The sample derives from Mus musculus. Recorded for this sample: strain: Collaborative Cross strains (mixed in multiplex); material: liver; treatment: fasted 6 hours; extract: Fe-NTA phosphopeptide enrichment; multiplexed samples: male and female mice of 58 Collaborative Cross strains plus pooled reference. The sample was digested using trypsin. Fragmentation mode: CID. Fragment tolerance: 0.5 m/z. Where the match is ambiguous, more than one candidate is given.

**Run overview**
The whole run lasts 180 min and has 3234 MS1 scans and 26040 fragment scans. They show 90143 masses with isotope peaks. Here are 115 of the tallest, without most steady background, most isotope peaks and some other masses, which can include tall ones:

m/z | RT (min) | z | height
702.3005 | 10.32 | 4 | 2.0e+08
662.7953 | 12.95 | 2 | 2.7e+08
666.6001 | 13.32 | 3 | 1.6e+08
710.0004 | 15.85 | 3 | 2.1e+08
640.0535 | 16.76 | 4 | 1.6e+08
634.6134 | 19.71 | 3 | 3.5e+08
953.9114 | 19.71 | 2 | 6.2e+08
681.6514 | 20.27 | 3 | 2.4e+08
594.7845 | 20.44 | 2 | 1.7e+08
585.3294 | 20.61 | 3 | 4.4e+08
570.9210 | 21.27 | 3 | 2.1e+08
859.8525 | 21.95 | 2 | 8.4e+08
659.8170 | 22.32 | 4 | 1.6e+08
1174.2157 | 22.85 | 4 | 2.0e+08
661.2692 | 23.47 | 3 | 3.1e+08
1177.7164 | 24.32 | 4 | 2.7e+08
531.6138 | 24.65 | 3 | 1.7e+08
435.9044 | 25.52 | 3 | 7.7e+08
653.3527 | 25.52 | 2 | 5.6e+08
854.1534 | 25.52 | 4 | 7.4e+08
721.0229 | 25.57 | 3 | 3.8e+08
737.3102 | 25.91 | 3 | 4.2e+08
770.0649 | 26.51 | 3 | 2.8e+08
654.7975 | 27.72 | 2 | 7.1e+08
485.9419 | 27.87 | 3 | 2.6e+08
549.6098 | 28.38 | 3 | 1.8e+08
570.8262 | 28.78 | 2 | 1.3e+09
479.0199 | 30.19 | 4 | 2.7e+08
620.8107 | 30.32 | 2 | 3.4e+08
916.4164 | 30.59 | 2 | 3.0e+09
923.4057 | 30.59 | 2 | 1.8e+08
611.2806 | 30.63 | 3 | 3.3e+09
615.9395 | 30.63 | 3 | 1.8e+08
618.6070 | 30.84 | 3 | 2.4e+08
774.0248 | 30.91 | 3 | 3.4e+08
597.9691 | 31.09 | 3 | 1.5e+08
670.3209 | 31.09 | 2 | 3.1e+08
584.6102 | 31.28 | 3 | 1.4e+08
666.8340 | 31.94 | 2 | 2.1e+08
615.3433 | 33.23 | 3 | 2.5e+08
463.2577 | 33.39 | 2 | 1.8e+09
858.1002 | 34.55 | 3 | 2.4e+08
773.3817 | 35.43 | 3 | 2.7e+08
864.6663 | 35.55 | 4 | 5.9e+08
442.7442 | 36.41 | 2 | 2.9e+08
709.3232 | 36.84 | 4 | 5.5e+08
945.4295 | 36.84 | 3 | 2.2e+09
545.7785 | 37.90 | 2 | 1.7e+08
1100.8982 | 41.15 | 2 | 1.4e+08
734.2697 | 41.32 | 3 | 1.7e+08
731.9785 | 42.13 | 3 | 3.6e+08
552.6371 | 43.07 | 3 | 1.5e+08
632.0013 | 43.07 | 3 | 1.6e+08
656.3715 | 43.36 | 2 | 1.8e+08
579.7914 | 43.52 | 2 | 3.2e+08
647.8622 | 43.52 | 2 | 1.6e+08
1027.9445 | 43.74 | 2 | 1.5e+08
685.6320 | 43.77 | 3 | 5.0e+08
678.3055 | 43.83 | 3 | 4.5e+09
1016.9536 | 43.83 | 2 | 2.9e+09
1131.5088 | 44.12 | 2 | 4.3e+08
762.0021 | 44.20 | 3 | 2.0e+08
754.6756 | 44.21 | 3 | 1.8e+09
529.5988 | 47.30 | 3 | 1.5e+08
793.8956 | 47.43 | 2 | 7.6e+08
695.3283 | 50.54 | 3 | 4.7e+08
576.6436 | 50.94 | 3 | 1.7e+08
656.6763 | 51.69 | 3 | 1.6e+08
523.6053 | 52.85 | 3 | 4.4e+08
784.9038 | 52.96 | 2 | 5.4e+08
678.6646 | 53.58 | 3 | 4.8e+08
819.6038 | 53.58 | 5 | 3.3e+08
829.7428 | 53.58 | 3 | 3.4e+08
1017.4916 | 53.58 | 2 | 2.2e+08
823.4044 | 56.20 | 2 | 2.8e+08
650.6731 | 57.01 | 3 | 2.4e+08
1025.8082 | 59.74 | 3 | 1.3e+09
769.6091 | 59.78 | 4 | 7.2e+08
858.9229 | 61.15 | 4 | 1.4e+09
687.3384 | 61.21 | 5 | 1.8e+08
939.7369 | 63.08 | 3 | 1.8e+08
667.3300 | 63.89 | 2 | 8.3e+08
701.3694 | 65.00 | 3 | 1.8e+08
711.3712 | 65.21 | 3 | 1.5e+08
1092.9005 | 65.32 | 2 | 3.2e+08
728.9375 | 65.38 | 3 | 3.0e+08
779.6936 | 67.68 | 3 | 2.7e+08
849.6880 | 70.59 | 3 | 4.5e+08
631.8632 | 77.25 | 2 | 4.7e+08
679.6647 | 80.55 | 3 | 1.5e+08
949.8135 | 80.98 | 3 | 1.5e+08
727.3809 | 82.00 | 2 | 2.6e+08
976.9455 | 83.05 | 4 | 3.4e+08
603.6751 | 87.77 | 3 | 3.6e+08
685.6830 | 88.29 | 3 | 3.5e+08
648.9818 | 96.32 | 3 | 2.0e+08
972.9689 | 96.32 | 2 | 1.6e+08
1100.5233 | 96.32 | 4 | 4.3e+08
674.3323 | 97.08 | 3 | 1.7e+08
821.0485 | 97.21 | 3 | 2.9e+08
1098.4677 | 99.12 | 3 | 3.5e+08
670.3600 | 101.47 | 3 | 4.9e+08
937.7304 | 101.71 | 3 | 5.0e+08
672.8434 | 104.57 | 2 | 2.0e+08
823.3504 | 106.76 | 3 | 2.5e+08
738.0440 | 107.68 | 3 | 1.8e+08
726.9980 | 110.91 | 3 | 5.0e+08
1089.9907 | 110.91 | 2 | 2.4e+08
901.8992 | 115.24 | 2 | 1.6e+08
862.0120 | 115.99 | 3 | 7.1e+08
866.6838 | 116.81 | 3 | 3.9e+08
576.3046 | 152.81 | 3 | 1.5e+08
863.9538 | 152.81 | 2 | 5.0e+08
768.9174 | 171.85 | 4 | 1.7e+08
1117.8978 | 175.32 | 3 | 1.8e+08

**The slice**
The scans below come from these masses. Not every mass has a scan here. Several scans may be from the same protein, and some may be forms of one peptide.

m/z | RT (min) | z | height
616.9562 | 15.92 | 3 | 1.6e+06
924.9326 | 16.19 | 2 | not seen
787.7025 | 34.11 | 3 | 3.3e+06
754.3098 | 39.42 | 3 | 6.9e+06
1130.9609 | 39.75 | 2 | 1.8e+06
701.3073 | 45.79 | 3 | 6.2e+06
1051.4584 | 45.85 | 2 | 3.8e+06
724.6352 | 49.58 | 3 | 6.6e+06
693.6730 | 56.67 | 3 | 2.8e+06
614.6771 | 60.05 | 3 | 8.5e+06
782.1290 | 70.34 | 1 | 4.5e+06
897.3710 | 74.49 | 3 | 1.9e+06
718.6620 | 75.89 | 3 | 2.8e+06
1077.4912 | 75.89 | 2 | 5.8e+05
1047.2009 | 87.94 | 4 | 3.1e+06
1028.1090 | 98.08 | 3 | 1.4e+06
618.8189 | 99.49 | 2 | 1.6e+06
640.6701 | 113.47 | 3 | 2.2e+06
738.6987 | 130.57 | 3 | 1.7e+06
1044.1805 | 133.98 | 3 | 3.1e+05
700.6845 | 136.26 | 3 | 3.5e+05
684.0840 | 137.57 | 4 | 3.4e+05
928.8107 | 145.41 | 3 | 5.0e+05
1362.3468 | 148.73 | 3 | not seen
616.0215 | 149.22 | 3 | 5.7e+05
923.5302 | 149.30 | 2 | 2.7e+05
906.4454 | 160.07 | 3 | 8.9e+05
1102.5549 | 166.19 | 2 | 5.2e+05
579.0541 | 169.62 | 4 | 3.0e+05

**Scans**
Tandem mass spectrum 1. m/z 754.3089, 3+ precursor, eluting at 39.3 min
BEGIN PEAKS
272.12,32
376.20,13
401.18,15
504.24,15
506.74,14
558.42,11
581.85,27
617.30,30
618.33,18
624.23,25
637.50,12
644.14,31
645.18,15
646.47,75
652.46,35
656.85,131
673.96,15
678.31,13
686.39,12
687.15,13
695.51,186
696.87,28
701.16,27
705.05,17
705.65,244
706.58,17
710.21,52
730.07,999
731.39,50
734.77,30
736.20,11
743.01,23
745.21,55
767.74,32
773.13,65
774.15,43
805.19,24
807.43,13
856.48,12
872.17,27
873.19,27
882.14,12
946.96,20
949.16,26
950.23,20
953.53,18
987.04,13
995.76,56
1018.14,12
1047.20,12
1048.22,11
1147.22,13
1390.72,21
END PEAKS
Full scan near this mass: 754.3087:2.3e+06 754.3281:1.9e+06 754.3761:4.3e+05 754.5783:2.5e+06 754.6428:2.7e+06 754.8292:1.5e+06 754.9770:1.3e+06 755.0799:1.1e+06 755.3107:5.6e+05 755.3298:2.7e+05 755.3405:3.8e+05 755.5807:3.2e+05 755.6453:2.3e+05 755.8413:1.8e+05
Fragment annotation:
- b10++ or b11-H3PO4++, 695.51
- y6+, 773.13
- y2+, 272.12
- y5+, 644.14
- y7+, 872.17
- b9-H3PO4++, 581.85
- y5+ isotope, 645.18
Peptide call: (+229.16)-EFGDGS(+79.97)DENEVEDQEPR (90%)

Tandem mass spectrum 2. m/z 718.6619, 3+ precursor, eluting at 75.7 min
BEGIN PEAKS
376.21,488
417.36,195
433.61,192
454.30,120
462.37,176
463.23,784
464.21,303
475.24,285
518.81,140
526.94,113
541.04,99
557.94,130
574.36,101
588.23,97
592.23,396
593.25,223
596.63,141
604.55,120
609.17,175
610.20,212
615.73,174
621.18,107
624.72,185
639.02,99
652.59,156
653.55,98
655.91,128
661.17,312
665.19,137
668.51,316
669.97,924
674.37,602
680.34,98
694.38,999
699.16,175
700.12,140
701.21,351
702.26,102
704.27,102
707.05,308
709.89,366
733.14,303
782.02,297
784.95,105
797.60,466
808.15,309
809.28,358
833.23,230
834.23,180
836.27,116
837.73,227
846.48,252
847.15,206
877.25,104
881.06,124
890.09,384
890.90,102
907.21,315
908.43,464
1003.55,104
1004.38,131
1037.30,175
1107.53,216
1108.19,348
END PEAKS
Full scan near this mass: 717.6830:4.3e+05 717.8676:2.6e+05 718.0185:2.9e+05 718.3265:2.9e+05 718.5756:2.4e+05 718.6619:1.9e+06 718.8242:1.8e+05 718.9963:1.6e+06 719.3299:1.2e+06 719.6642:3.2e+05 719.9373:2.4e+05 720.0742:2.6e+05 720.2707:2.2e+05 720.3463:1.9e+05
Fragment annotation:
- y2+, 463.23
- y1+, 376.21
- y3+, 592.23
- b13++, 890.09
- y2+ isotope, 464.21
- b12++, 846.48
- y9-H3PO4++ or y8++, 624.72
- b3+, 609.17
- b7++, 518.81
- y5+, 836.27
- y4-NH3+, 704.27
- b4+, 680.34
Peptide call: (+229.16)-TMFAQVES(+79.97)DDEESK(+229.16) (99%)

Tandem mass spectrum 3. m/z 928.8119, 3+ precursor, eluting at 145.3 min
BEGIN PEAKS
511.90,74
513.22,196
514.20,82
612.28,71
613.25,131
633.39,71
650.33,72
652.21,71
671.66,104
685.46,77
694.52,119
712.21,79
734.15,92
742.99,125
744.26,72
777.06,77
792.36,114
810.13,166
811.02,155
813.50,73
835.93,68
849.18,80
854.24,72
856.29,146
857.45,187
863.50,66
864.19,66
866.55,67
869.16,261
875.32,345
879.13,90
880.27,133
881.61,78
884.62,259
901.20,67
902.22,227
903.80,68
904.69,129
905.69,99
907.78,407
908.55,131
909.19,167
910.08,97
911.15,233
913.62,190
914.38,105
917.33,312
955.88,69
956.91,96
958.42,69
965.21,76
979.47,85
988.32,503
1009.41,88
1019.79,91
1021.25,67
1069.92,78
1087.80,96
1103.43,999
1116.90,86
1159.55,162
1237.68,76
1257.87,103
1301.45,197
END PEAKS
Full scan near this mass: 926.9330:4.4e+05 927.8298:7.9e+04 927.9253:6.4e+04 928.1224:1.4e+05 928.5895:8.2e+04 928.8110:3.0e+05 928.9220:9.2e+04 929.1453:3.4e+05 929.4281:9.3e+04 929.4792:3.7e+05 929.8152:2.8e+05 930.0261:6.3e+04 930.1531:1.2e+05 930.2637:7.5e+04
Fragment annotation:
- y5+, 513.22
- y8+, 856.29
- y17++, 979.47
- y5+ isotope, 514.20
- b5-H2O+, 712.21
- y13-H3PO4++, 685.46
- y6+, 612.28
- b15-H2O++, 955.88
- b16++, 1021.25
Peptide call: (+229.16)-RGSSIPQFTNS(+79.97)PTM(+15.99)VIMVGLPAR (25%) or (+229.16)-RGS(+79.97)SIPQFTNSPTM(+15.99)VIMVGLPAR (25%) or (+229.16)-RGSS(+79.97)IPQFTNSPTM(+15.99)VIMVGLPAR (20%) or (+229.16)-RGSSIPQFTNSPT(+79.97)M(+15.99)VIMVGLPAR (10%) or another sequence or form (20%)
Localization is not certain.

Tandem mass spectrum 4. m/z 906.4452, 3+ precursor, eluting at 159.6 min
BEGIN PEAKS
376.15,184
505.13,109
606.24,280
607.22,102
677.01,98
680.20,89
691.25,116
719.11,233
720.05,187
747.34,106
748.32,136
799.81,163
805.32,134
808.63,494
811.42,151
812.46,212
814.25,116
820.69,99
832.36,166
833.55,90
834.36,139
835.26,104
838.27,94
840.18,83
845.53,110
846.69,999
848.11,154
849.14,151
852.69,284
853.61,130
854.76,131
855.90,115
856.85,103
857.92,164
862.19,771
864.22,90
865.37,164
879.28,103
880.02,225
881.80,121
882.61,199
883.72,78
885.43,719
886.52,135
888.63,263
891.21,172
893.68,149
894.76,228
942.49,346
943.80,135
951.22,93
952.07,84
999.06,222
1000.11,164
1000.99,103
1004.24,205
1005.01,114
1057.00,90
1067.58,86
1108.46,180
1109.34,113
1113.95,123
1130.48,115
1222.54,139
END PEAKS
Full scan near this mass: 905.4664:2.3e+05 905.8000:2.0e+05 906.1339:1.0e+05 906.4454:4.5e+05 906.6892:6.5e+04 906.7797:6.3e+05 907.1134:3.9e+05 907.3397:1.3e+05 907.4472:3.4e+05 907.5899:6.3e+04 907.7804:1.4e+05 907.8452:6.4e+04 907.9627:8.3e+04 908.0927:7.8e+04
Fragment annotation:
- y11++, 808.63
- y3+, 606.24
- y1+, 376.15
- y7+, 1108.46
- y5+, 832.36
- b13++, 943.80
- b11++, 805.32
- y7+ isotope, 1109.34
- y2+, 505.13
- y3+ isotope, 607.22
- y5+ isotope, 833.55
- b9++ or y9++, 680.20
Peptide call: (+229.16)-INPYMSS(+79.97)PC(+57.02)HIEM(+15.99)ILTEK(+229.16) (90%) or (+229.16)-INPYMS(+79.97)SPC(+57.02)HIEM(+15.99)ILTEK(+229.16) (10%)
Localization is not certain.

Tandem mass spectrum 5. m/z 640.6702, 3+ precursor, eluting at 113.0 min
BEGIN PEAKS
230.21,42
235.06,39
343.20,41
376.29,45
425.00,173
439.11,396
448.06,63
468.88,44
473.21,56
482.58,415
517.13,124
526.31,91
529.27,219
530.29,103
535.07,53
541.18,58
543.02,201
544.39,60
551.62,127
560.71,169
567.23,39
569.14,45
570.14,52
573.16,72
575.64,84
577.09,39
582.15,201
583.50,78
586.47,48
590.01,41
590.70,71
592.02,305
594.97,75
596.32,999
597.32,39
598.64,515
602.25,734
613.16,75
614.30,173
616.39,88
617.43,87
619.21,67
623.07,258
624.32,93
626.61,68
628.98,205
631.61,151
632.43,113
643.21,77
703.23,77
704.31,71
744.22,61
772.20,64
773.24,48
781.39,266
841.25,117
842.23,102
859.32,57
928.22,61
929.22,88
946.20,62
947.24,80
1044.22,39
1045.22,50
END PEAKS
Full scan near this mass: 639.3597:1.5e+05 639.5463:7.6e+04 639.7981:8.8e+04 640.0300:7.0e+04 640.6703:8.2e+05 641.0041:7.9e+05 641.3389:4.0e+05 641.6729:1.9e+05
Fragment annotation:
- b6++, 482.58
- b5++, 439.11
- y4+ or b2+, 529.27
- a3+, 614.30
- b8-H3PO4++, 560.71
- y5+, 616.39
- y6+, 703.23
- y8-H3PO4+, 859.32
- b1+, 343.20
Peptide call: (+229.16)-IWIPHSSS(+79.97)SSLLQR (35%) or (+229.16)-IWIPHSS(+79.97)SSSLLQR (25%) or (+229.16)-IWIPHS(+79.97)SSSSLLQR (15%) or (+229.16)-IWIPHSSSS(+79.97)SLLQR (15%)
Localization is not certain.

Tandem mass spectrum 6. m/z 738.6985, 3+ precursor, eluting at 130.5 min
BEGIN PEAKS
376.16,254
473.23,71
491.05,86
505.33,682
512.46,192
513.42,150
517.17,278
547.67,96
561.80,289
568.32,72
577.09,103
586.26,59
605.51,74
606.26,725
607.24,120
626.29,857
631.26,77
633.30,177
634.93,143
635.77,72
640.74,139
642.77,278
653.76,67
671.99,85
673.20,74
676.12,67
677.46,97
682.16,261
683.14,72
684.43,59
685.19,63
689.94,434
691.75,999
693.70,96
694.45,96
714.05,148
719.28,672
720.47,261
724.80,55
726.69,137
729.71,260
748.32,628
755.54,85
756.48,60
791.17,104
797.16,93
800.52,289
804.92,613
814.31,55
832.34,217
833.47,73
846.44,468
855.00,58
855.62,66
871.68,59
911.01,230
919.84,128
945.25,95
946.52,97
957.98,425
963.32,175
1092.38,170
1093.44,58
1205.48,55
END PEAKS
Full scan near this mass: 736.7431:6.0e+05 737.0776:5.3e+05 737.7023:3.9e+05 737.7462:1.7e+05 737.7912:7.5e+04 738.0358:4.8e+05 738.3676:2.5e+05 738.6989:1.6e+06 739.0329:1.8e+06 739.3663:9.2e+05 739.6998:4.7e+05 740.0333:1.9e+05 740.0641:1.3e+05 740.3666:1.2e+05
Against scan 4, the neutral mass is about 503.24 Da lighter. Recurring here: that scan's y1+, y3+ and y5+. Shifted by that mass, divided by the ion's charge: that scan's b13++ to 691.75 (b9++ here).
Fragment annotation:
- b9++, 691.75
- b8++, 626.29
- y3+, 606.26
- b6++ or y2+, 505.33
- y4+, 719.28
- b10++, 748.32
- b11++, 804.92
- b12-H2O++, 846.44
- b7++, 561.80
- y11++, 800.52
- b3-H3PO4+, 517.17
- b9-H3PO4++, 642.77
- y4+ isotope, 720.47
- y1+, 376.16
- y5+, 832.34
- y6+, 963.32
- y7+, 1092.38
- b13++, 919.84
- y3+ isotope, 607.24
- b8-H3PO4++, 577.09
- y9++, 671.99
- y5+ isotope, 833.47
- y7+ isotope, 1093.44
- y5-H2O+, 814.31
- y8+, 1205.48
Peptide call: (+229.16)-MSS(+79.97)PC(+57.02)HIEMILTEK(+229.16) (75%) or (+229.16)-MS(+79.97)SPC(+57.02)HIEMILTEK(+229.16) (20%)
Localization is not certain.

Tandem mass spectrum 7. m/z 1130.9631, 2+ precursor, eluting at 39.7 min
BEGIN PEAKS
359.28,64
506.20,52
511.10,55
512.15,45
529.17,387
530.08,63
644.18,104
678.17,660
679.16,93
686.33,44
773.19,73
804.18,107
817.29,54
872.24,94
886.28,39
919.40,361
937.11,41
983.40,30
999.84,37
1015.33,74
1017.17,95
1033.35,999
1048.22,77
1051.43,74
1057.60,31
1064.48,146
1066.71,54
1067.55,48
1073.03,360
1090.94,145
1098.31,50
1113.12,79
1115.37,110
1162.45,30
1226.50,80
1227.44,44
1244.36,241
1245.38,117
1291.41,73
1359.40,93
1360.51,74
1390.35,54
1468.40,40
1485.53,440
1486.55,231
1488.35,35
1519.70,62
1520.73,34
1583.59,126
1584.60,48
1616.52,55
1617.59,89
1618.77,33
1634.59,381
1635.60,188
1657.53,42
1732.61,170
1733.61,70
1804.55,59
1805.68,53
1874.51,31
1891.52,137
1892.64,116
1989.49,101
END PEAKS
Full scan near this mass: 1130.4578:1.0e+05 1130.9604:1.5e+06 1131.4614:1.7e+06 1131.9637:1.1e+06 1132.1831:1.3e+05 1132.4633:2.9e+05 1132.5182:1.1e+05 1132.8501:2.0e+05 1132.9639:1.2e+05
The same neutral mass as scan 1, at another charge and at about the same time. Recurring here: that scan's y5+, y6+ and y7+.
Fragment annotation:
- b4+, 678.17
- y13-H3PO4+, 1485.53
- y4+, 529.17
- b13-H3PO4+, 1634.59
- b7-H3PO4+, 919.40
- y10+, 1244.36
- y13-H3PO4+ isotope, 1486.55
- b13-H3PO4+ isotope, 1635.60
- b13+, 1732.61
- b15-H3PO4+, 1891.52
- y13+, 1583.59
- y10+ isotope, 1245.38
- b15-H3PO4+ isotope, 1892.64
- y9+, 1115.37
- b6-H3PO4+, 804.18
- y5+, 644.18
- b15+, 1989.49
- b7+, 1017.17
- y7+, 872.24
- y11+, 1359.40
- b4+ isotope, 679.16
- b12+, 1617.59
- y10-H2O+, 1226.50
- b8-H3PO4+, 1048.22
- y11+ isotope, 1360.51
- b10-H3PO4+, 1291.41
- y6+, 773.19
- b13+ isotope, 1733.61
- y4+ isotope, 530.08
- y16-H3PO4+, 1804.55
- y4-H2O+, 511.10
- b11-H3PO4+, 1390.35
- y16-H3PO4+ isotope, 1805.68
- b2+, 506.20
- y9-NH3+, 1098.31
- y13+ isotope, 1584.60
- y15-H3PO4+, 1657.53
- b11+, 1488.35
- b12+ isotope, 1618.77
- y8-H2O+, 983.40
- b9-H3PO4+, 1162.45
Peptide call: (+229.16)-EFGDGS(+79.97)DENEVEDQEPR (99%)

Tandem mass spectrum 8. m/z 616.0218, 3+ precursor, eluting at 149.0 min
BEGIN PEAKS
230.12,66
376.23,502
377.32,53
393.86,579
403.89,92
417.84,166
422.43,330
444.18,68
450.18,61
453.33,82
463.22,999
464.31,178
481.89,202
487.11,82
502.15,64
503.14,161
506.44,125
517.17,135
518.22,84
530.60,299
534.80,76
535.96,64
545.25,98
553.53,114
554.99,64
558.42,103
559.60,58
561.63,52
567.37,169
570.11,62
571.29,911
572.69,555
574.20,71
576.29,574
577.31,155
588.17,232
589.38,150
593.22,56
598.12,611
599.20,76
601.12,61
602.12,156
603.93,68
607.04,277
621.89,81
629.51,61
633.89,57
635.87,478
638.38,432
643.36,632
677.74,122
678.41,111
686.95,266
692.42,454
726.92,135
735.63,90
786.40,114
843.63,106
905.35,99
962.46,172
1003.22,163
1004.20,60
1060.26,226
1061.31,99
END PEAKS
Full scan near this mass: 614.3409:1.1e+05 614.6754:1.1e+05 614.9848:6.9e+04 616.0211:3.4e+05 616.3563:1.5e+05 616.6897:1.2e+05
Fragment annotation:
- y2+, 463.22
- b3+, 571.29
- b11-H3PO4++, 643.36
- y5++, 393.86
- y3+, 576.29
- y1+, 376.23
- b10++, 635.87
- b11++, 692.42
- y10++, 638.38
- y6++, 422.43
- b8++ or b9-H3PO4++, 530.60
- b12-H3PO4++, 686.95
- b8-H3PO4++, 481.89
- y2+ isotope, 464.31
- b8-H3PO4+, 962.46
- b6-H3PO4++, 417.84
- y3+ isotope, 577.31
- b12-H2O++, 726.92
- y8++, 506.44
- y5+, 786.40
- b7-H3PO4++, 453.33
- b7++, 502.15
- y1+ isotope, 377.32
Peptide call: (+229.16)-DLLPS(+79.97)PAGPILSK(+229.16) (99%)

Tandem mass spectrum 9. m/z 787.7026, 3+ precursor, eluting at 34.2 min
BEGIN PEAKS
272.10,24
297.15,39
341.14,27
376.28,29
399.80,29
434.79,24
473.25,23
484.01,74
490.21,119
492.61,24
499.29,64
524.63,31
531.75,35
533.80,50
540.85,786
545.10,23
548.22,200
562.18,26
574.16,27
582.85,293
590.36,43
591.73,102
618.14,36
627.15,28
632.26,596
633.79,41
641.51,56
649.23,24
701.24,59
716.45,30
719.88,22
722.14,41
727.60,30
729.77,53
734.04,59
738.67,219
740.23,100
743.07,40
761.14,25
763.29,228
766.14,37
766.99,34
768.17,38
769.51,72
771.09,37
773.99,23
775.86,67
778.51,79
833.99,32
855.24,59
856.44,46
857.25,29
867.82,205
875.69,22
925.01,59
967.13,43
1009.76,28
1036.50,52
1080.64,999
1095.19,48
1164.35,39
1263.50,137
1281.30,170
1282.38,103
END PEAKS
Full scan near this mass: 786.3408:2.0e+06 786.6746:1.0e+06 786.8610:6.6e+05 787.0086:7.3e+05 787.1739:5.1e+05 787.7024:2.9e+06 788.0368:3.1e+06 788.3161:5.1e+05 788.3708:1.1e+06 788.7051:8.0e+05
Fragment annotation:
- y10+, 1080.64
- y10++, 540.85
- b4+, 632.26
- b8++, 548.22
- b10+, 1281.30
- b10-H2O+, 1263.50
- b10+ isotope, 1282.38
- b9++, 591.73
- y7+, 740.23
- y8+, 855.24
- b5-H3PO4+, 701.24
- b8+, 1095.19
- y11++, 590.36
- b7+, 967.13
- y12++, 633.79
- b9-H2O+, 1164.35
- b17++, 1009.76
- y2+, 272.10
- b3+, 545.10
Peptide call: (+229.16)-DEASS(+79.97)PAQSVPQDPAQTAPR (85%) or (+229.16)-DEAS(+79.97)SPAQSVPQDPAQTAPR (15%)
Localization is not certain.

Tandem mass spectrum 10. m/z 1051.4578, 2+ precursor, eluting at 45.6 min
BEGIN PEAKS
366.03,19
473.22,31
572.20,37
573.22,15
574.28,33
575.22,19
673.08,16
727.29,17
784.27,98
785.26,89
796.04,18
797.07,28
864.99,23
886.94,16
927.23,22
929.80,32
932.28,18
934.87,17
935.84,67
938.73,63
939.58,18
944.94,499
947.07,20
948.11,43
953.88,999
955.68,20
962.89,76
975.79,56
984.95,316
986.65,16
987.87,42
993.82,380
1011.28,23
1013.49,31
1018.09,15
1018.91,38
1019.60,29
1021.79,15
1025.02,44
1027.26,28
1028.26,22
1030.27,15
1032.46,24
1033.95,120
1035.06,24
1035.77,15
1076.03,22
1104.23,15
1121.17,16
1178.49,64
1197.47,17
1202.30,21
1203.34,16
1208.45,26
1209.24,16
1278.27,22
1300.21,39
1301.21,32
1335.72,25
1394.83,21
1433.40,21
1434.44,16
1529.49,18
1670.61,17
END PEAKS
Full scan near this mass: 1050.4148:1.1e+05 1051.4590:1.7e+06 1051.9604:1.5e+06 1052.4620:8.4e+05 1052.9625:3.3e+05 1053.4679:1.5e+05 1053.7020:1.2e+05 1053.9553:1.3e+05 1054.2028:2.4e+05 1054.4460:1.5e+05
Fragment annotation:
- y8+, 784.27
- b4-H3PO4+, 572.20
- y6+, 574.28
- b3-H3PO4+, 473.22
- y12+, 1208.45
- b4-H3PO4+ isotope, 573.22
Peptide call: (+229.16)-SSS(+79.97)VGS(+79.97)SSSYPISSAGPR (25%) or (+229.16)-S(+79.97)SSVGS(+79.97)SSSYPISSAGPR (20%) or (+229.16)-SS(+79.97)SVGS(+79.97)SSSYPISSAGPR (20%) or another sequence or form (35%)
Localization is not certain.

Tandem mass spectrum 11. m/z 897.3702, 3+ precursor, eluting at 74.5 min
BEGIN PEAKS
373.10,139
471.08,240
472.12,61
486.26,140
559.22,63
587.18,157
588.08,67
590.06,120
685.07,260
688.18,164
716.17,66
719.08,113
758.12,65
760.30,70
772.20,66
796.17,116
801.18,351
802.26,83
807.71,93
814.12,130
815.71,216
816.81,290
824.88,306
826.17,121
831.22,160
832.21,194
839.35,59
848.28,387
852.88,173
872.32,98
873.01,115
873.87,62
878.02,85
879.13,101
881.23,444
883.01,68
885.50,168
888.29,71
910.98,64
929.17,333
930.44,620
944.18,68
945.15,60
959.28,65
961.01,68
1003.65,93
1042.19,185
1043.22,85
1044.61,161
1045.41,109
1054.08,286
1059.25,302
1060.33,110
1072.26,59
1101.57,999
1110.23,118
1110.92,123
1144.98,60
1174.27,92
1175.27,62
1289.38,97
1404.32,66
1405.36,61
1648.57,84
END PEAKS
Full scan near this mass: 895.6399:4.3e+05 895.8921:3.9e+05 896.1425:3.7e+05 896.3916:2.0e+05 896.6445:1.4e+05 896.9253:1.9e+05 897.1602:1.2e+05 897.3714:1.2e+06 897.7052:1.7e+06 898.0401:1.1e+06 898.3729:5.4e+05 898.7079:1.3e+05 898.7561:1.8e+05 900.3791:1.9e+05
Fragment annotation:
- b17-H2O++, 1101.57
- b13++ or y14++, 881.23
- b5+, 801.18
- y7+, 929.17
- b12++, 824.88
- b7+, 1059.25
- b16++, 1054.08
- y5+, 685.07
- y3+, 471.08
- b12-H2O++, 815.71
- y8+, 1042.19
- b4+, 688.18
- y7-H3PO4+, 831.22
- y5-H3PO4+, 587.18
- y3-H3PO4+, 373.10
- y6+, 814.12
- b17++, 1110.92
- y6-H2O+, 796.17
- b7+ isotope, 1060.33
- b13-H2O++ or y14-NH3++, 872.32
- b9+, 1289.38
- b15++, 1003.65
- b8+, 1174.27
- y8+ isotope, 1043.22
- b12+, 1648.57
- b5+ isotope, 802.26
- b11++, 760.30
- y8-H3PO4+, 944.18
- y5-H3PO4+ isotope, 588.08
- y6-H3PO4+, 716.17
- b10+, 1404.32
- b3+, 559.22
- b8+ isotope, 1175.27
- y3+ isotope, 472.12
- b10+ isotope, 1405.36
- b18-H3PO4++, 1144.98
Peptide call: (+229.16)-AEEELEEDDDDELDETLS(+79.97)ER (99%)

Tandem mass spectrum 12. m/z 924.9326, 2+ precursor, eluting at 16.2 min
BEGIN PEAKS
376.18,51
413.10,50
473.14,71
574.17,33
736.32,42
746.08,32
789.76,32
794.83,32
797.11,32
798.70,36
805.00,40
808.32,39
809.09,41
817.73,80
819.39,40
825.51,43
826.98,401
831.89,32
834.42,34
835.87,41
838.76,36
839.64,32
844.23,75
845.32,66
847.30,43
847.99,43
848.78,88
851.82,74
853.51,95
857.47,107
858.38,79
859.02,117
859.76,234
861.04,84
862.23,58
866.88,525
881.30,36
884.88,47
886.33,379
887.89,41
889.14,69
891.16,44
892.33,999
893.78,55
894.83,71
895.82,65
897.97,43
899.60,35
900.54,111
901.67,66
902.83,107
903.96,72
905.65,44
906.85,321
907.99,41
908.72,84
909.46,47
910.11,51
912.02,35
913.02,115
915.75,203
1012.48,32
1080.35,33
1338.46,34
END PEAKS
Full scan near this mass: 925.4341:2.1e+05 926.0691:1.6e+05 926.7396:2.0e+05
Fragment annotation:
- b6-H3PO4+, 892.33
- precursor-H2O++, 915.75
- y2+, 473.14
- y1+, 376.18
- b2-H3PO4+, 413.10
- b4+, 736.32
- y10+, 1338.46
- y3+, 574.17
Peptide call: (+229.16)-NS(+79.97)PQSS(+79.97)PTSTPK(+229.16) (65%) or (+229.16)-NS(+79.97)PQS(+79.97)SPTSTPK(+229.16) (20%) or (+229.16)-NS(+79.97)PQSSPTS(+79.97)TPK(+229.16) (5%)
Localization is not certain.

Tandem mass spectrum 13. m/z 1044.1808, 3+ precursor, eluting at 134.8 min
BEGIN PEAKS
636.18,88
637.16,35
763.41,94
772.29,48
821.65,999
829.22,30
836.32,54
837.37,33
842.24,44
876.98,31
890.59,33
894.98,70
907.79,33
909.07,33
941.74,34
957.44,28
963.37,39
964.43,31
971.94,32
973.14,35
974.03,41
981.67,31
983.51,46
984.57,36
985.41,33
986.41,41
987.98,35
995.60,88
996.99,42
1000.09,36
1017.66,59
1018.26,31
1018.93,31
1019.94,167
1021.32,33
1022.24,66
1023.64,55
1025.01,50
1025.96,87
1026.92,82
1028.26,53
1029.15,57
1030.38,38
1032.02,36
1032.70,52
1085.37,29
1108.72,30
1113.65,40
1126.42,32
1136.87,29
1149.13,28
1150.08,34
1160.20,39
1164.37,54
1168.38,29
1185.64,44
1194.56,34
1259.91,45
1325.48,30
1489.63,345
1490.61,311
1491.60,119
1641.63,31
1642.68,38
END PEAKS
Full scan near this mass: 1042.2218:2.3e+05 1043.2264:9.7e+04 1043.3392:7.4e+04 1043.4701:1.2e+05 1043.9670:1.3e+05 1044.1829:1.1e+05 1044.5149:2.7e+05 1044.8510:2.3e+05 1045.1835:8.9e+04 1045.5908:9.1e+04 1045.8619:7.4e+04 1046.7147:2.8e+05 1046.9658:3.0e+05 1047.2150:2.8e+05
Fragment annotation:
- y12++, 821.65
- b11+, 1489.63
- b11+ isotope, 1490.61
- y3+, 636.18
- b17-H3PO4++, 1025.96
- y13++, 894.98
- y5+, 836.32
- y6+, 983.51
- y19-H3PO4++, 1160.20
- y12+ isotope, 1642.68
- y17-H3PO4++, 1032.02
- y6+ isotope, 984.57
- y15++, 987.98
- y3+ isotope, 637.16
- y5+ isotope, 837.37
- y12+, 1641.63
- b10-NH3+, 1325.48
Peptide call: (+229.16)-NQEIQQGEDAFPPSS(+79.97)PLFAEPYK(+229.16) (65%) or (+229.16)-NQEIQQGEDAFPPS(+79.97)SPLFAEPYK(+229.16) (25%)
Localization is not certain.

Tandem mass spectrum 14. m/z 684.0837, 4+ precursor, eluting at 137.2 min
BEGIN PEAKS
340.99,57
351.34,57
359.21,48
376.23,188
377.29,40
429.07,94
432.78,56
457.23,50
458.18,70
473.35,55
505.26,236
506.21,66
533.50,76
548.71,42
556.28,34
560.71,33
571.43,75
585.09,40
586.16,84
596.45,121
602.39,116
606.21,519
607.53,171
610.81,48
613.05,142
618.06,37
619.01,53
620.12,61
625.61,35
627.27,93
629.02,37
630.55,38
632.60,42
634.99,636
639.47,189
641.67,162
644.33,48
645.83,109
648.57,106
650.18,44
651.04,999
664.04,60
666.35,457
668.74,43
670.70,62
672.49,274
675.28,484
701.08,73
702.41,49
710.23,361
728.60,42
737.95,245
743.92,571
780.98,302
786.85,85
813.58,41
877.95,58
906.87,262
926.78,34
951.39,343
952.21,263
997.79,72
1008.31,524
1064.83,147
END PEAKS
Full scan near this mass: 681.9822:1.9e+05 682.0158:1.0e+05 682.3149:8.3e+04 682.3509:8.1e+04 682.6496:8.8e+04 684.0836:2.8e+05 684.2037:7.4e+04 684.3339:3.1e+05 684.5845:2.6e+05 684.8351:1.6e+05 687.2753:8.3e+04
Against scan 4, the neutral mass is about 15.99 Da heavier. The peaks in common include that scan's y1+, y2+ and y3+.
Fragment annotation:
- b14++, 1008.31
- y3+, 606.21
- b6+ or b13++, 951.39
- y2+, 505.26
- b9-H3PO4++, 639.47
- y1+, 376.23
- b15++, 1064.83
- y2+ isotope, 506.21
- b12++, 877.95
- b2+, 457.23
- y4-NH3+, 702.41
- y1+ isotope, 377.29
Peptide call: (+229.16)-INPYM(+15.99)SS(+79.97)PC(+57.02)HIEM(+15.99)ILTEK(+229.16) (65%) or (+229.16)-INPYM(+15.99)S(+79.97)SPC(+57.02)HIEM(+15.99)ILTEK(+229.16) (30%)
Localization is not certain.

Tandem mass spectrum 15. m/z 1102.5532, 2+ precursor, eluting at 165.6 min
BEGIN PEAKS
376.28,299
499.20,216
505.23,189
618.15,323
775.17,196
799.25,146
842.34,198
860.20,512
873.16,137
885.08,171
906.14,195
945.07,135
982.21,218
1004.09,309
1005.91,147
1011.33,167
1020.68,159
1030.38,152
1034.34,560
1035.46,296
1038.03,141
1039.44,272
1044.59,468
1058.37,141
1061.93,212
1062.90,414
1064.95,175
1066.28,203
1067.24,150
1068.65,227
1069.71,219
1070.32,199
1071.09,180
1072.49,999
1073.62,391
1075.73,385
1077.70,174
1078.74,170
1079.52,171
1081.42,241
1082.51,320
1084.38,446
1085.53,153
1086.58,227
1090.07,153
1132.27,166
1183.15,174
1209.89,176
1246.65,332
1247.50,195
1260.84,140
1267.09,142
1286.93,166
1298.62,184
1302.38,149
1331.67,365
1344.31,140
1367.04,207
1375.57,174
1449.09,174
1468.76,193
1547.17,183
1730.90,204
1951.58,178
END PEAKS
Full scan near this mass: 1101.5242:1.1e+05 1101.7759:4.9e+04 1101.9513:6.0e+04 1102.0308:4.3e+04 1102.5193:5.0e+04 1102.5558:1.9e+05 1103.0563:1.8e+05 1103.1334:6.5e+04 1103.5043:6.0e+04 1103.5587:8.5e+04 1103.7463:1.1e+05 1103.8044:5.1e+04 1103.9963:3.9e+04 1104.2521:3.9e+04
Fragment annotation:
- y7+, 1072.49
- b7-H3PO4+, 1034.34
- y5+, 860.20
- y7+ isotope, 1073.62
- y9+, 1331.67
- b9-H3PO4+, 1246.65
- y3+, 618.15
- b6+, 1004.09
- y1+, 376.28
- b7-H3PO4+ isotope, 1035.46
- b3-H3PO4+, 499.20
- y5-H2O+, 842.34
- b5-H3PO4+, 775.17
- b9-H3PO4+ isotope, 1247.50
- b6-H3PO4+, 906.14
- y2+, 505.23
- b10-H3PO4+, 1375.57
- b7+, 1132.27
- b9+, 1344.31
- b5+, 873.16
Peptide call: (+229.16)-SLS(+79.97)FEMQPDELLEK(+229.16) (55%) or (+229.16)-S(+79.97)LSFEMQPDELLEK(+229.16) (45%)
Localization is not certain.

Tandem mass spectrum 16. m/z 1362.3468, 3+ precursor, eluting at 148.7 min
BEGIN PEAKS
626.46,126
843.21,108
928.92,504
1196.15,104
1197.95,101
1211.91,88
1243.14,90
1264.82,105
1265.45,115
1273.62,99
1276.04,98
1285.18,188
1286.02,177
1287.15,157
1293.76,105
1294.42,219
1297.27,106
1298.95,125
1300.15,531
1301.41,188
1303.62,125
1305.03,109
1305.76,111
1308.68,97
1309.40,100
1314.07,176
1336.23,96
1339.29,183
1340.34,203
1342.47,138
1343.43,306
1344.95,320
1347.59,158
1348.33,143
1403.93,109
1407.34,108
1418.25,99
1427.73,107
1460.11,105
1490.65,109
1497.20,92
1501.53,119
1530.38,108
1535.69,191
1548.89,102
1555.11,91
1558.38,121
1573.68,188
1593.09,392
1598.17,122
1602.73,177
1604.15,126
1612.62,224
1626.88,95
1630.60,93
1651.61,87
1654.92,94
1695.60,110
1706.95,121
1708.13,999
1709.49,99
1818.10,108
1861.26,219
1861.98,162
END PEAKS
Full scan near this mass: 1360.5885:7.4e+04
Fragment annotation: no ion series assigned
Peptide call: not identified

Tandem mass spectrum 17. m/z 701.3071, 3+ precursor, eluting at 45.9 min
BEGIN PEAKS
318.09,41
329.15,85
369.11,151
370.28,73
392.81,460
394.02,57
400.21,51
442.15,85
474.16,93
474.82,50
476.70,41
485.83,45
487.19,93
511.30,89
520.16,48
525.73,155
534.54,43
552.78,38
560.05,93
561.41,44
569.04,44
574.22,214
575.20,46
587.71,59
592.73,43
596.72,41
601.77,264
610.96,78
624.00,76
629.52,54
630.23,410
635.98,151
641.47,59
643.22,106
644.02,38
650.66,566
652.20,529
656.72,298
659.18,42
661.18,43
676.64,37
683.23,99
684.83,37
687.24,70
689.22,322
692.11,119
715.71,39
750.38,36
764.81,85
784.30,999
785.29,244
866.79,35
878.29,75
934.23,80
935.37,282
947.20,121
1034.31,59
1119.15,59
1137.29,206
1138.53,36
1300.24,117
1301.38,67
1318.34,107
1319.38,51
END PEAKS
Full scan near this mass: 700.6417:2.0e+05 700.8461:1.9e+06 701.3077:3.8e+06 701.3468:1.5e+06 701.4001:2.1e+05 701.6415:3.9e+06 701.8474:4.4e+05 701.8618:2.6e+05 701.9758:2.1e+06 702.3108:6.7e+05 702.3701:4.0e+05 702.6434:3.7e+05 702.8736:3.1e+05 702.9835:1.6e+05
Fragment annotation:
- y8+, 784.30
- b10-H2O++, 650.66
- b4-H2O+, 652.20
- y8++, 392.81
- y8+ isotope, 785.29
- y6+, 574.22
- b9-H2O+, 1137.29
- a1+, 369.11
- b10+, 1318.34
- y9++, 474.16
- y5+, 487.19
- b7-H3PO4++, 442.15
- y3+, 329.15
- b12++, 764.81
- b15-H2O++, 878.29
- y7+, 687.24
- y10+, 1034.31
- b10+ isotope, 1319.38
- y4+, 400.21
- y6+ isotope, 575.20
- y11++, 561.41
- b11-H3PO4++, 659.18
- b12-H3PO4++, 715.71
- b16-H3PO4++, 866.79
Peptide call: (+229.16)-S(+79.97)SSVGS(+79.97)SSSYPISSAGPR (15%) or (+229.16)-SS(+79.97)SVGS(+79.97)SSSYPISSAGPR (15%) or (+229.16)-SS(+79.97)S(+79.97)VGSSSSYPISSAGPR (15%) or (+229.16)-S(+79.97)SS(+79.97)VGSSSSYPISSAGPR (10%) or another sequence or form (45%)
Localization is not certain.

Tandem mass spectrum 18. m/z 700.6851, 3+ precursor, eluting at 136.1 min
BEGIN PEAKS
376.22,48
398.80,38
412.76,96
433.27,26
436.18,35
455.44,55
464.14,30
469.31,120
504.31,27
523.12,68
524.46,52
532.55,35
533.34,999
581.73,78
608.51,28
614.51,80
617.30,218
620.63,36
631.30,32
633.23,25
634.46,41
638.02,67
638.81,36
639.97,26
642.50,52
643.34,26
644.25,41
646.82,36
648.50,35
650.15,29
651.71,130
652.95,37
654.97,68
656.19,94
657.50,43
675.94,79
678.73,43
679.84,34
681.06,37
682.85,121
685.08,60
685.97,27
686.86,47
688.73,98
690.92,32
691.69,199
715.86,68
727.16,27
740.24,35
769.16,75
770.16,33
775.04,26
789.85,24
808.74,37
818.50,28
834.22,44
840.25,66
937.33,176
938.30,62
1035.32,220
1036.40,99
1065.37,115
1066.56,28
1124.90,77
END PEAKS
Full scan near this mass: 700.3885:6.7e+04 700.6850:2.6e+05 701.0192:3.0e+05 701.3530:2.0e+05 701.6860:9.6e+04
Fragment annotation:
- y10++, 533.34
- b7+, 1035.32
- b10-H3PO4++, 617.30
- b7-H3PO4+, 937.33
- b7-H3PO4++, 469.31
- y10+, 1065.37
- b7+ isotope, 1036.40
- y7+, 769.16
- y5+, 523.12
- y8+, 840.25
- b7-H3PO4+ isotope, 938.30
- b12-H3PO4++, 740.24
- b2+, 464.14
- y10+ isotope, 1066.56
- b5-H3PO4+, 727.16
Peptide call: (+229.16)-FSPPS(+79.97)PLPQAVFSSSSR (85%) or (+229.16)-FS(+79.97)PPSPLPQAVFSSSSR (10%)
Localization is not certain.

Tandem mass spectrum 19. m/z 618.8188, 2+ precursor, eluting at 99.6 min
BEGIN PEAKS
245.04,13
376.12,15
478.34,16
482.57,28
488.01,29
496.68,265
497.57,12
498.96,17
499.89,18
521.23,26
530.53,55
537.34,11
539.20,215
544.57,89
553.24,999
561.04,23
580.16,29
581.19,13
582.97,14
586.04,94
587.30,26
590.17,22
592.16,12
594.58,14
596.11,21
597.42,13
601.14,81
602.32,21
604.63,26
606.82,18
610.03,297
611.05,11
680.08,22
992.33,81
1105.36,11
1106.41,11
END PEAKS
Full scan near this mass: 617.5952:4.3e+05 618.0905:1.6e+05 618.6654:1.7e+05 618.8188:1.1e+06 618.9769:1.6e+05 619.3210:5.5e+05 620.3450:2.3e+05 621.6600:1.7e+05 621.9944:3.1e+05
Fragment annotation: no ion series assigned
Peptide call: no reliable match

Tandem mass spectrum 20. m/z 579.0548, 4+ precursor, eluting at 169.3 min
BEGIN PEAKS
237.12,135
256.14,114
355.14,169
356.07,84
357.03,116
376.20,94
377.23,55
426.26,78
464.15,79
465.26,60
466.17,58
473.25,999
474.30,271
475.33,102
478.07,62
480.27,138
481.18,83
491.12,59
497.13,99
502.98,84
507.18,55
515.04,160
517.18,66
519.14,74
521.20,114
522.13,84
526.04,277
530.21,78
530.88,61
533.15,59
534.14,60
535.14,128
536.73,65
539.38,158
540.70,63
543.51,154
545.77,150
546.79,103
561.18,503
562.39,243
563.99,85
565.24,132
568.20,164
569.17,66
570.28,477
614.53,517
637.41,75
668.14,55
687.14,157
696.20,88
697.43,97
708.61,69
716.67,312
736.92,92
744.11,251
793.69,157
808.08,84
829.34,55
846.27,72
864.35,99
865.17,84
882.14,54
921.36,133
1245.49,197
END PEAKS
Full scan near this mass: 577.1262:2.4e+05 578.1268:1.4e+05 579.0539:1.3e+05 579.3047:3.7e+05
Fragment annotation:
- y2+, 473.25
- y10++, 716.67
- y2+ isotope, 474.30
- b4+, 355.14
- b7+, 568.20
- y2++, 237.12
- b19++, 921.36
- b3+, 256.14
- b6+, 497.13
- y1+, 376.20
- b9+, 696.20
- b17++, 808.08
- b5+, 426.26
- b7+ isotope, 569.17
Peptide call: (+42.01)-AAAVAAAGAGEPLS(+79.97)PEELLPK(+229.16) (99%)

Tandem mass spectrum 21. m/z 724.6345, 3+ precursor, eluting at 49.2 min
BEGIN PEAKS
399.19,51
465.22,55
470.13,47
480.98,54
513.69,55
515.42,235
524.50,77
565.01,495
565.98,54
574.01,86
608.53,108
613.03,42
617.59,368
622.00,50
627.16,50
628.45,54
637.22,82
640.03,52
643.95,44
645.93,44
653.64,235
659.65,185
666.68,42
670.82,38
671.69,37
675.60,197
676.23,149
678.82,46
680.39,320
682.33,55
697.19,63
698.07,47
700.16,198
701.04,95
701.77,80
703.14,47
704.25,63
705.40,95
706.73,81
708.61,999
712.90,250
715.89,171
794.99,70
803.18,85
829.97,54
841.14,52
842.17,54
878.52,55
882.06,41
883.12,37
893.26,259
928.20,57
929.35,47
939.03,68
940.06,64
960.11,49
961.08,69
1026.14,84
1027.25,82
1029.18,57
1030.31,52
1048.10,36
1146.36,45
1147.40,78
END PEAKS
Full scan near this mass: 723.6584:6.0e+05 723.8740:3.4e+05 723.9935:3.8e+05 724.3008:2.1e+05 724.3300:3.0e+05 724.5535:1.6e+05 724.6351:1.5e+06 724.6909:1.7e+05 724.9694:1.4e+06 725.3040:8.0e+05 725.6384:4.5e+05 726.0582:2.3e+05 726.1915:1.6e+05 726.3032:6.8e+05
Fragment annotation:
- b12-H3PO4++, 708.61
- b9++, 617.59
- b11-H3PO4++, 680.39
- b4+, 700.16
- b9-H2O++, 608.53
- b4+ isotope, 701.04
- b8++, 574.01
- y10+, 1026.14
- y10++, 513.69
- b4-H2O+, 682.33
- b15-H3PO4++, 878.52
- y9++, 470.13
Peptide call: (+229.16)-GYYSPYSVSGS(+79.97)GS(+79.97)TAGSR (15%) or (+229.16)-GYYSPYSVSGS(+79.97)GSTAGS(+79.97)R (15%) or (+229.16)-GYYSPYSVSGS(+79.97)GST(+79.97)AGSR (10%) or (+229.16)-GYYSPYSVS(+79.97)GSGSTAGS(+79.97)R (10%) or another sequence or form (50%)
Localization is not certain.

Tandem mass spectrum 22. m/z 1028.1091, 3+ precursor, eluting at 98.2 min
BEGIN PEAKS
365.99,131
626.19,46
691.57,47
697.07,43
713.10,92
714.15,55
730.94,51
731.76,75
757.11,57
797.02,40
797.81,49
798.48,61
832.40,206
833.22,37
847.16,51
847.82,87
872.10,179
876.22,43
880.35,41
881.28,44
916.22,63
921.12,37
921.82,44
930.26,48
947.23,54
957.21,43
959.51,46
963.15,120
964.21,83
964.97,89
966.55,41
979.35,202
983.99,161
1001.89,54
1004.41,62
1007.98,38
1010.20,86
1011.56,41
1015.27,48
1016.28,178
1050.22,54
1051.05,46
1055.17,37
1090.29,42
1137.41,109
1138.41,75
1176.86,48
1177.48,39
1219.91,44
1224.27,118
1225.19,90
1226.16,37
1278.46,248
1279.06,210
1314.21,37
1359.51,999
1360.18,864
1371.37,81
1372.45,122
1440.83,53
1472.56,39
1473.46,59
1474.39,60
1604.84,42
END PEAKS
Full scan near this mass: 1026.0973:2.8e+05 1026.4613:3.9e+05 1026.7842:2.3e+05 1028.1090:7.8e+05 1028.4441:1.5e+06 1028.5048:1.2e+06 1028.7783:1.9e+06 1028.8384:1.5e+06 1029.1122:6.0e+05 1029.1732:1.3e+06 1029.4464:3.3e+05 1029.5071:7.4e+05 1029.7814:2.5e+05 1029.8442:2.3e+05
Fragment annotation:
- y18-NH3++ or y18-H2O++, 979.35
- y9+, 963.15
- y12+, 1224.27
- y11+ or a10+, 1137.41
- y7+, 713.10
- y12+ isotope, 1225.19
- b14-NH3++ or b14-H2O++, 847.82
- y13+, 1371.37
- b8-NH3+, 1004.41
- y7+ isotope, 714.15
- b7-NH3+, 947.23
- y10+, 1050.22
- y6+, 626.19
- y17++, 959.51
- y10+ isotope, 1051.05
- y8+, 876.22
- b9-H2O+, 1090.29
- b18-H3PO4++, 1011.56
- y14+, 1472.56
- b19-H3PO4++, 1055.17
Peptide call: (+229.16)-RGSFDATGSGFS(+79.97)MTFSSSSYSSSGYGR (40%) or (+229.16)-RGSFDATGS(+79.97)GFSMTFSSSSYSSSGYGR (35%) or (+229.16)-RGSFDAT(+79.97)GSGFSMTFSSSSYSSSGYGR (5%) or another sequence or form (20%)
Localization is not certain.

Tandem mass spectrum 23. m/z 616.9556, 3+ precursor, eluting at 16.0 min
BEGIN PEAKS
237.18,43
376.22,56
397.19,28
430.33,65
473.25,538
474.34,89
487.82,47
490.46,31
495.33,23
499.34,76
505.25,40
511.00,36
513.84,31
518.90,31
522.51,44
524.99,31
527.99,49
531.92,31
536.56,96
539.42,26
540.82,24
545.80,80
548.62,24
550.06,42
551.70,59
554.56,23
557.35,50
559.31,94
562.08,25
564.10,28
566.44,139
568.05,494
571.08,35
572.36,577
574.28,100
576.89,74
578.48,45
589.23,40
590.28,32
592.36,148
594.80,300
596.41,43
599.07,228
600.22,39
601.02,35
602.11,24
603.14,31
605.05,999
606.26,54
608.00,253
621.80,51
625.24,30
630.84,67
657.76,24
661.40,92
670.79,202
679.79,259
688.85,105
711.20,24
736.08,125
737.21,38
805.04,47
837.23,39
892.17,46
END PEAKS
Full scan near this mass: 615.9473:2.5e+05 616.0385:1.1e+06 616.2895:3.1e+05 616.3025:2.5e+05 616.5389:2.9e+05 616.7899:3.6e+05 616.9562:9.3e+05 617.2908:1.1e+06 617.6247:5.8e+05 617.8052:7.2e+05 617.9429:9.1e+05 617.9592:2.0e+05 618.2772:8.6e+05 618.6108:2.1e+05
Fragment annotation:
- y9-H3PO4++, 572.36
- y2+, 473.25
- b8++, 594.80
- b10-H2O++, 679.79
- b10++, 688.85
- y3+, 574.28
- y4+, 661.40
- y2+ isotope, 474.34
- b8-H3PO4++, 545.80
- y6++, 430.33
- y1+, 376.22
- b9-H3PO4++, 589.23
- y7++, 513.84
Peptide call: (+229.16)-NS(+79.97)PQSS(+79.97)PTSTPK(+229.16) (85%) or (+229.16)-NSPQS(+79.97)S(+79.97)PTSTPK(+229.16) (5%) or (+229.16)-NS(+79.97)PQS(+79.97)SPTSTPK(+229.16) (5%)
Localization is not certain.

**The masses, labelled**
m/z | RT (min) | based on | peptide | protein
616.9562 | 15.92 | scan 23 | (+229.16)-NS(+79.97)PQSS(+79.97)PTSTPK(+229.16) (site uncertain) | Ivns1abp
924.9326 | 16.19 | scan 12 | (+229.16)-NS(+79.97)PQSS(+79.97)PTSTPK(+229.16) (site uncertain) | Ivns1abp
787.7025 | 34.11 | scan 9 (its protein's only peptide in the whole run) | (+229.16)-DEASS(+79.97)PAQSVPQDPAQTAPR (site uncertain) | Apba3 (rests on one peptide)
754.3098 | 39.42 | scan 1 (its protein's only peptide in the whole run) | (+229.16)-EFGDGS(+79.97)DENEVEDQEPR | Dnajc21 (rests on one peptide)
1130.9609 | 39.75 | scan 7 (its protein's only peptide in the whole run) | (+229.16)-EFGDGS(+79.97)DENEVEDQEPR | Dnajc21 (rests on one peptide)
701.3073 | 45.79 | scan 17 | (+229.16)-S(+79.97)SSVGS(+79.97)SSSYPISSAGPR (only a guess) | Plec, if the peptide is right
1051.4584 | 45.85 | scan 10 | (+229.16)-SSS(+79.97)VGS(+79.97)SSSYPISSAGPR (only a guess) | Plec, if the peptide is right
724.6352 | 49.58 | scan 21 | (+229.16)-GYYSPYSVSGS(+79.97)GS(+79.97)TAGSR (only a guess) | Plec, if the peptide is right
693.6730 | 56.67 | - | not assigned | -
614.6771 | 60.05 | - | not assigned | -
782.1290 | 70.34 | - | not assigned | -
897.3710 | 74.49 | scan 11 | (+229.16)-AEEELEEDDDDELDETLS(+79.97)ER | Tomm22
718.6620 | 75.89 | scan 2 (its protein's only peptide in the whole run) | (+229.16)-TMFAQVES(+79.97)DDEESK(+229.16) | Wdr70 (rests on one peptide)
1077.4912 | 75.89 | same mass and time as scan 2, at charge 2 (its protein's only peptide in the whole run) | (+229.16)-TMFAQVES(+79.97)DDEESK(+229.16) | Wdr70 (rests on one peptide)
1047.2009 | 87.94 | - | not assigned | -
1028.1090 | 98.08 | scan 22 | (+229.16)-RGSFDATGSGFS(+79.97)MTFSSSSYSSSGYGR (site uncertain) | Plec
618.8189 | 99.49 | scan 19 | not assigned | -
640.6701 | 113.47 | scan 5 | (+229.16)-IWIPHSSS(+79.97)SSLLQR (site uncertain) | Pfkfb1
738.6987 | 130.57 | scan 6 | (+229.16)-MSS(+79.97)PC(+57.02)HIEMILTEK(+229.16) (site uncertain) | Rpl17
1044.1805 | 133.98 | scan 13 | (+229.16)-NQEIQQGEDAFPPSS(+79.97)PLFAEPYK(+229.16) (site uncertain) | Aff4
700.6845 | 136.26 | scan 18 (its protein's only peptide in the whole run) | (+229.16)-FSPPS(+79.97)PLPQAVFSSSSR (site uncertain) | Tead3 (rests on one peptide)
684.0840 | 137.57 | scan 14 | (+229.16)-INPYM(+15.99)SS(+79.97)PC(+57.02)HIEM(+15.99)ILTEK(+229.16) (site uncertain) | Rpl17
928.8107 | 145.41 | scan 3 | (+229.16)-RGSSIPQFTNS(+79.97)PTM(+15.99)VIMVGLPAR (site uncertain) | Pfkfb1
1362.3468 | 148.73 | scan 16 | not assigned | -
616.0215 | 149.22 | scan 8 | (+229.16)-DLLPS(+79.97)PAGPILSK(+229.16) | Aff4
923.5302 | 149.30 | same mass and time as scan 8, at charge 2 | (+229.16)-DLLPS(+79.97)PAGPILSK(+229.16) | Aff4
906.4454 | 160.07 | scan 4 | (+229.16)-INPYMSS(+79.97)PC(+57.02)HIEM(+15.99)ILTEK(+229.16) (site uncertain) | Rpl17
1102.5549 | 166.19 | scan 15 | (+229.16)-SLS(+79.97)FEMQPDELLEK(+229.16) (site uncertain) | Ivns1abp
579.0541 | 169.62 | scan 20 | (+42.01)-AAAVAAAGAGEPLS(+79.97)PEELLPK(+229.16) | Tomm22

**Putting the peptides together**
- Scans 3 and 5: 2 peptides of 6-phosphofructo-2-kinase/fructose-2,6-bisphosphatase 1 (Pfkfb1, P70266). These scans cover residues 16-29 and 31-53 of its 471 residues.
- Scans 4, 6 and 14: 2 peptides of Large ribosomal subunit protein uL22 (Rpl17, Q9CPR4). These scans cover residues 136-153 of its 184 residues.
- Scans 8 and 13: 2 peptides of AF4/FMR2 family member 4 (Aff4, Q9ESC8). These scans cover residues 18-40 and 805-817 of its 1160 residues.
- Scans 11 and 20: 2 peptides of Mitochondrial import receptor subunit TOM22 homolog (Tomm22, Q9CPQ3). These scans cover residues 2-22 and 28-47 of its 142 residues.
- Scans 12, 15 and 23: 2 peptides of Influenza virus NS1A-binding protein homolog (Ivns1abp, Q920Q8). These scans cover residues 321-332 and 336-349 of its 642 residues.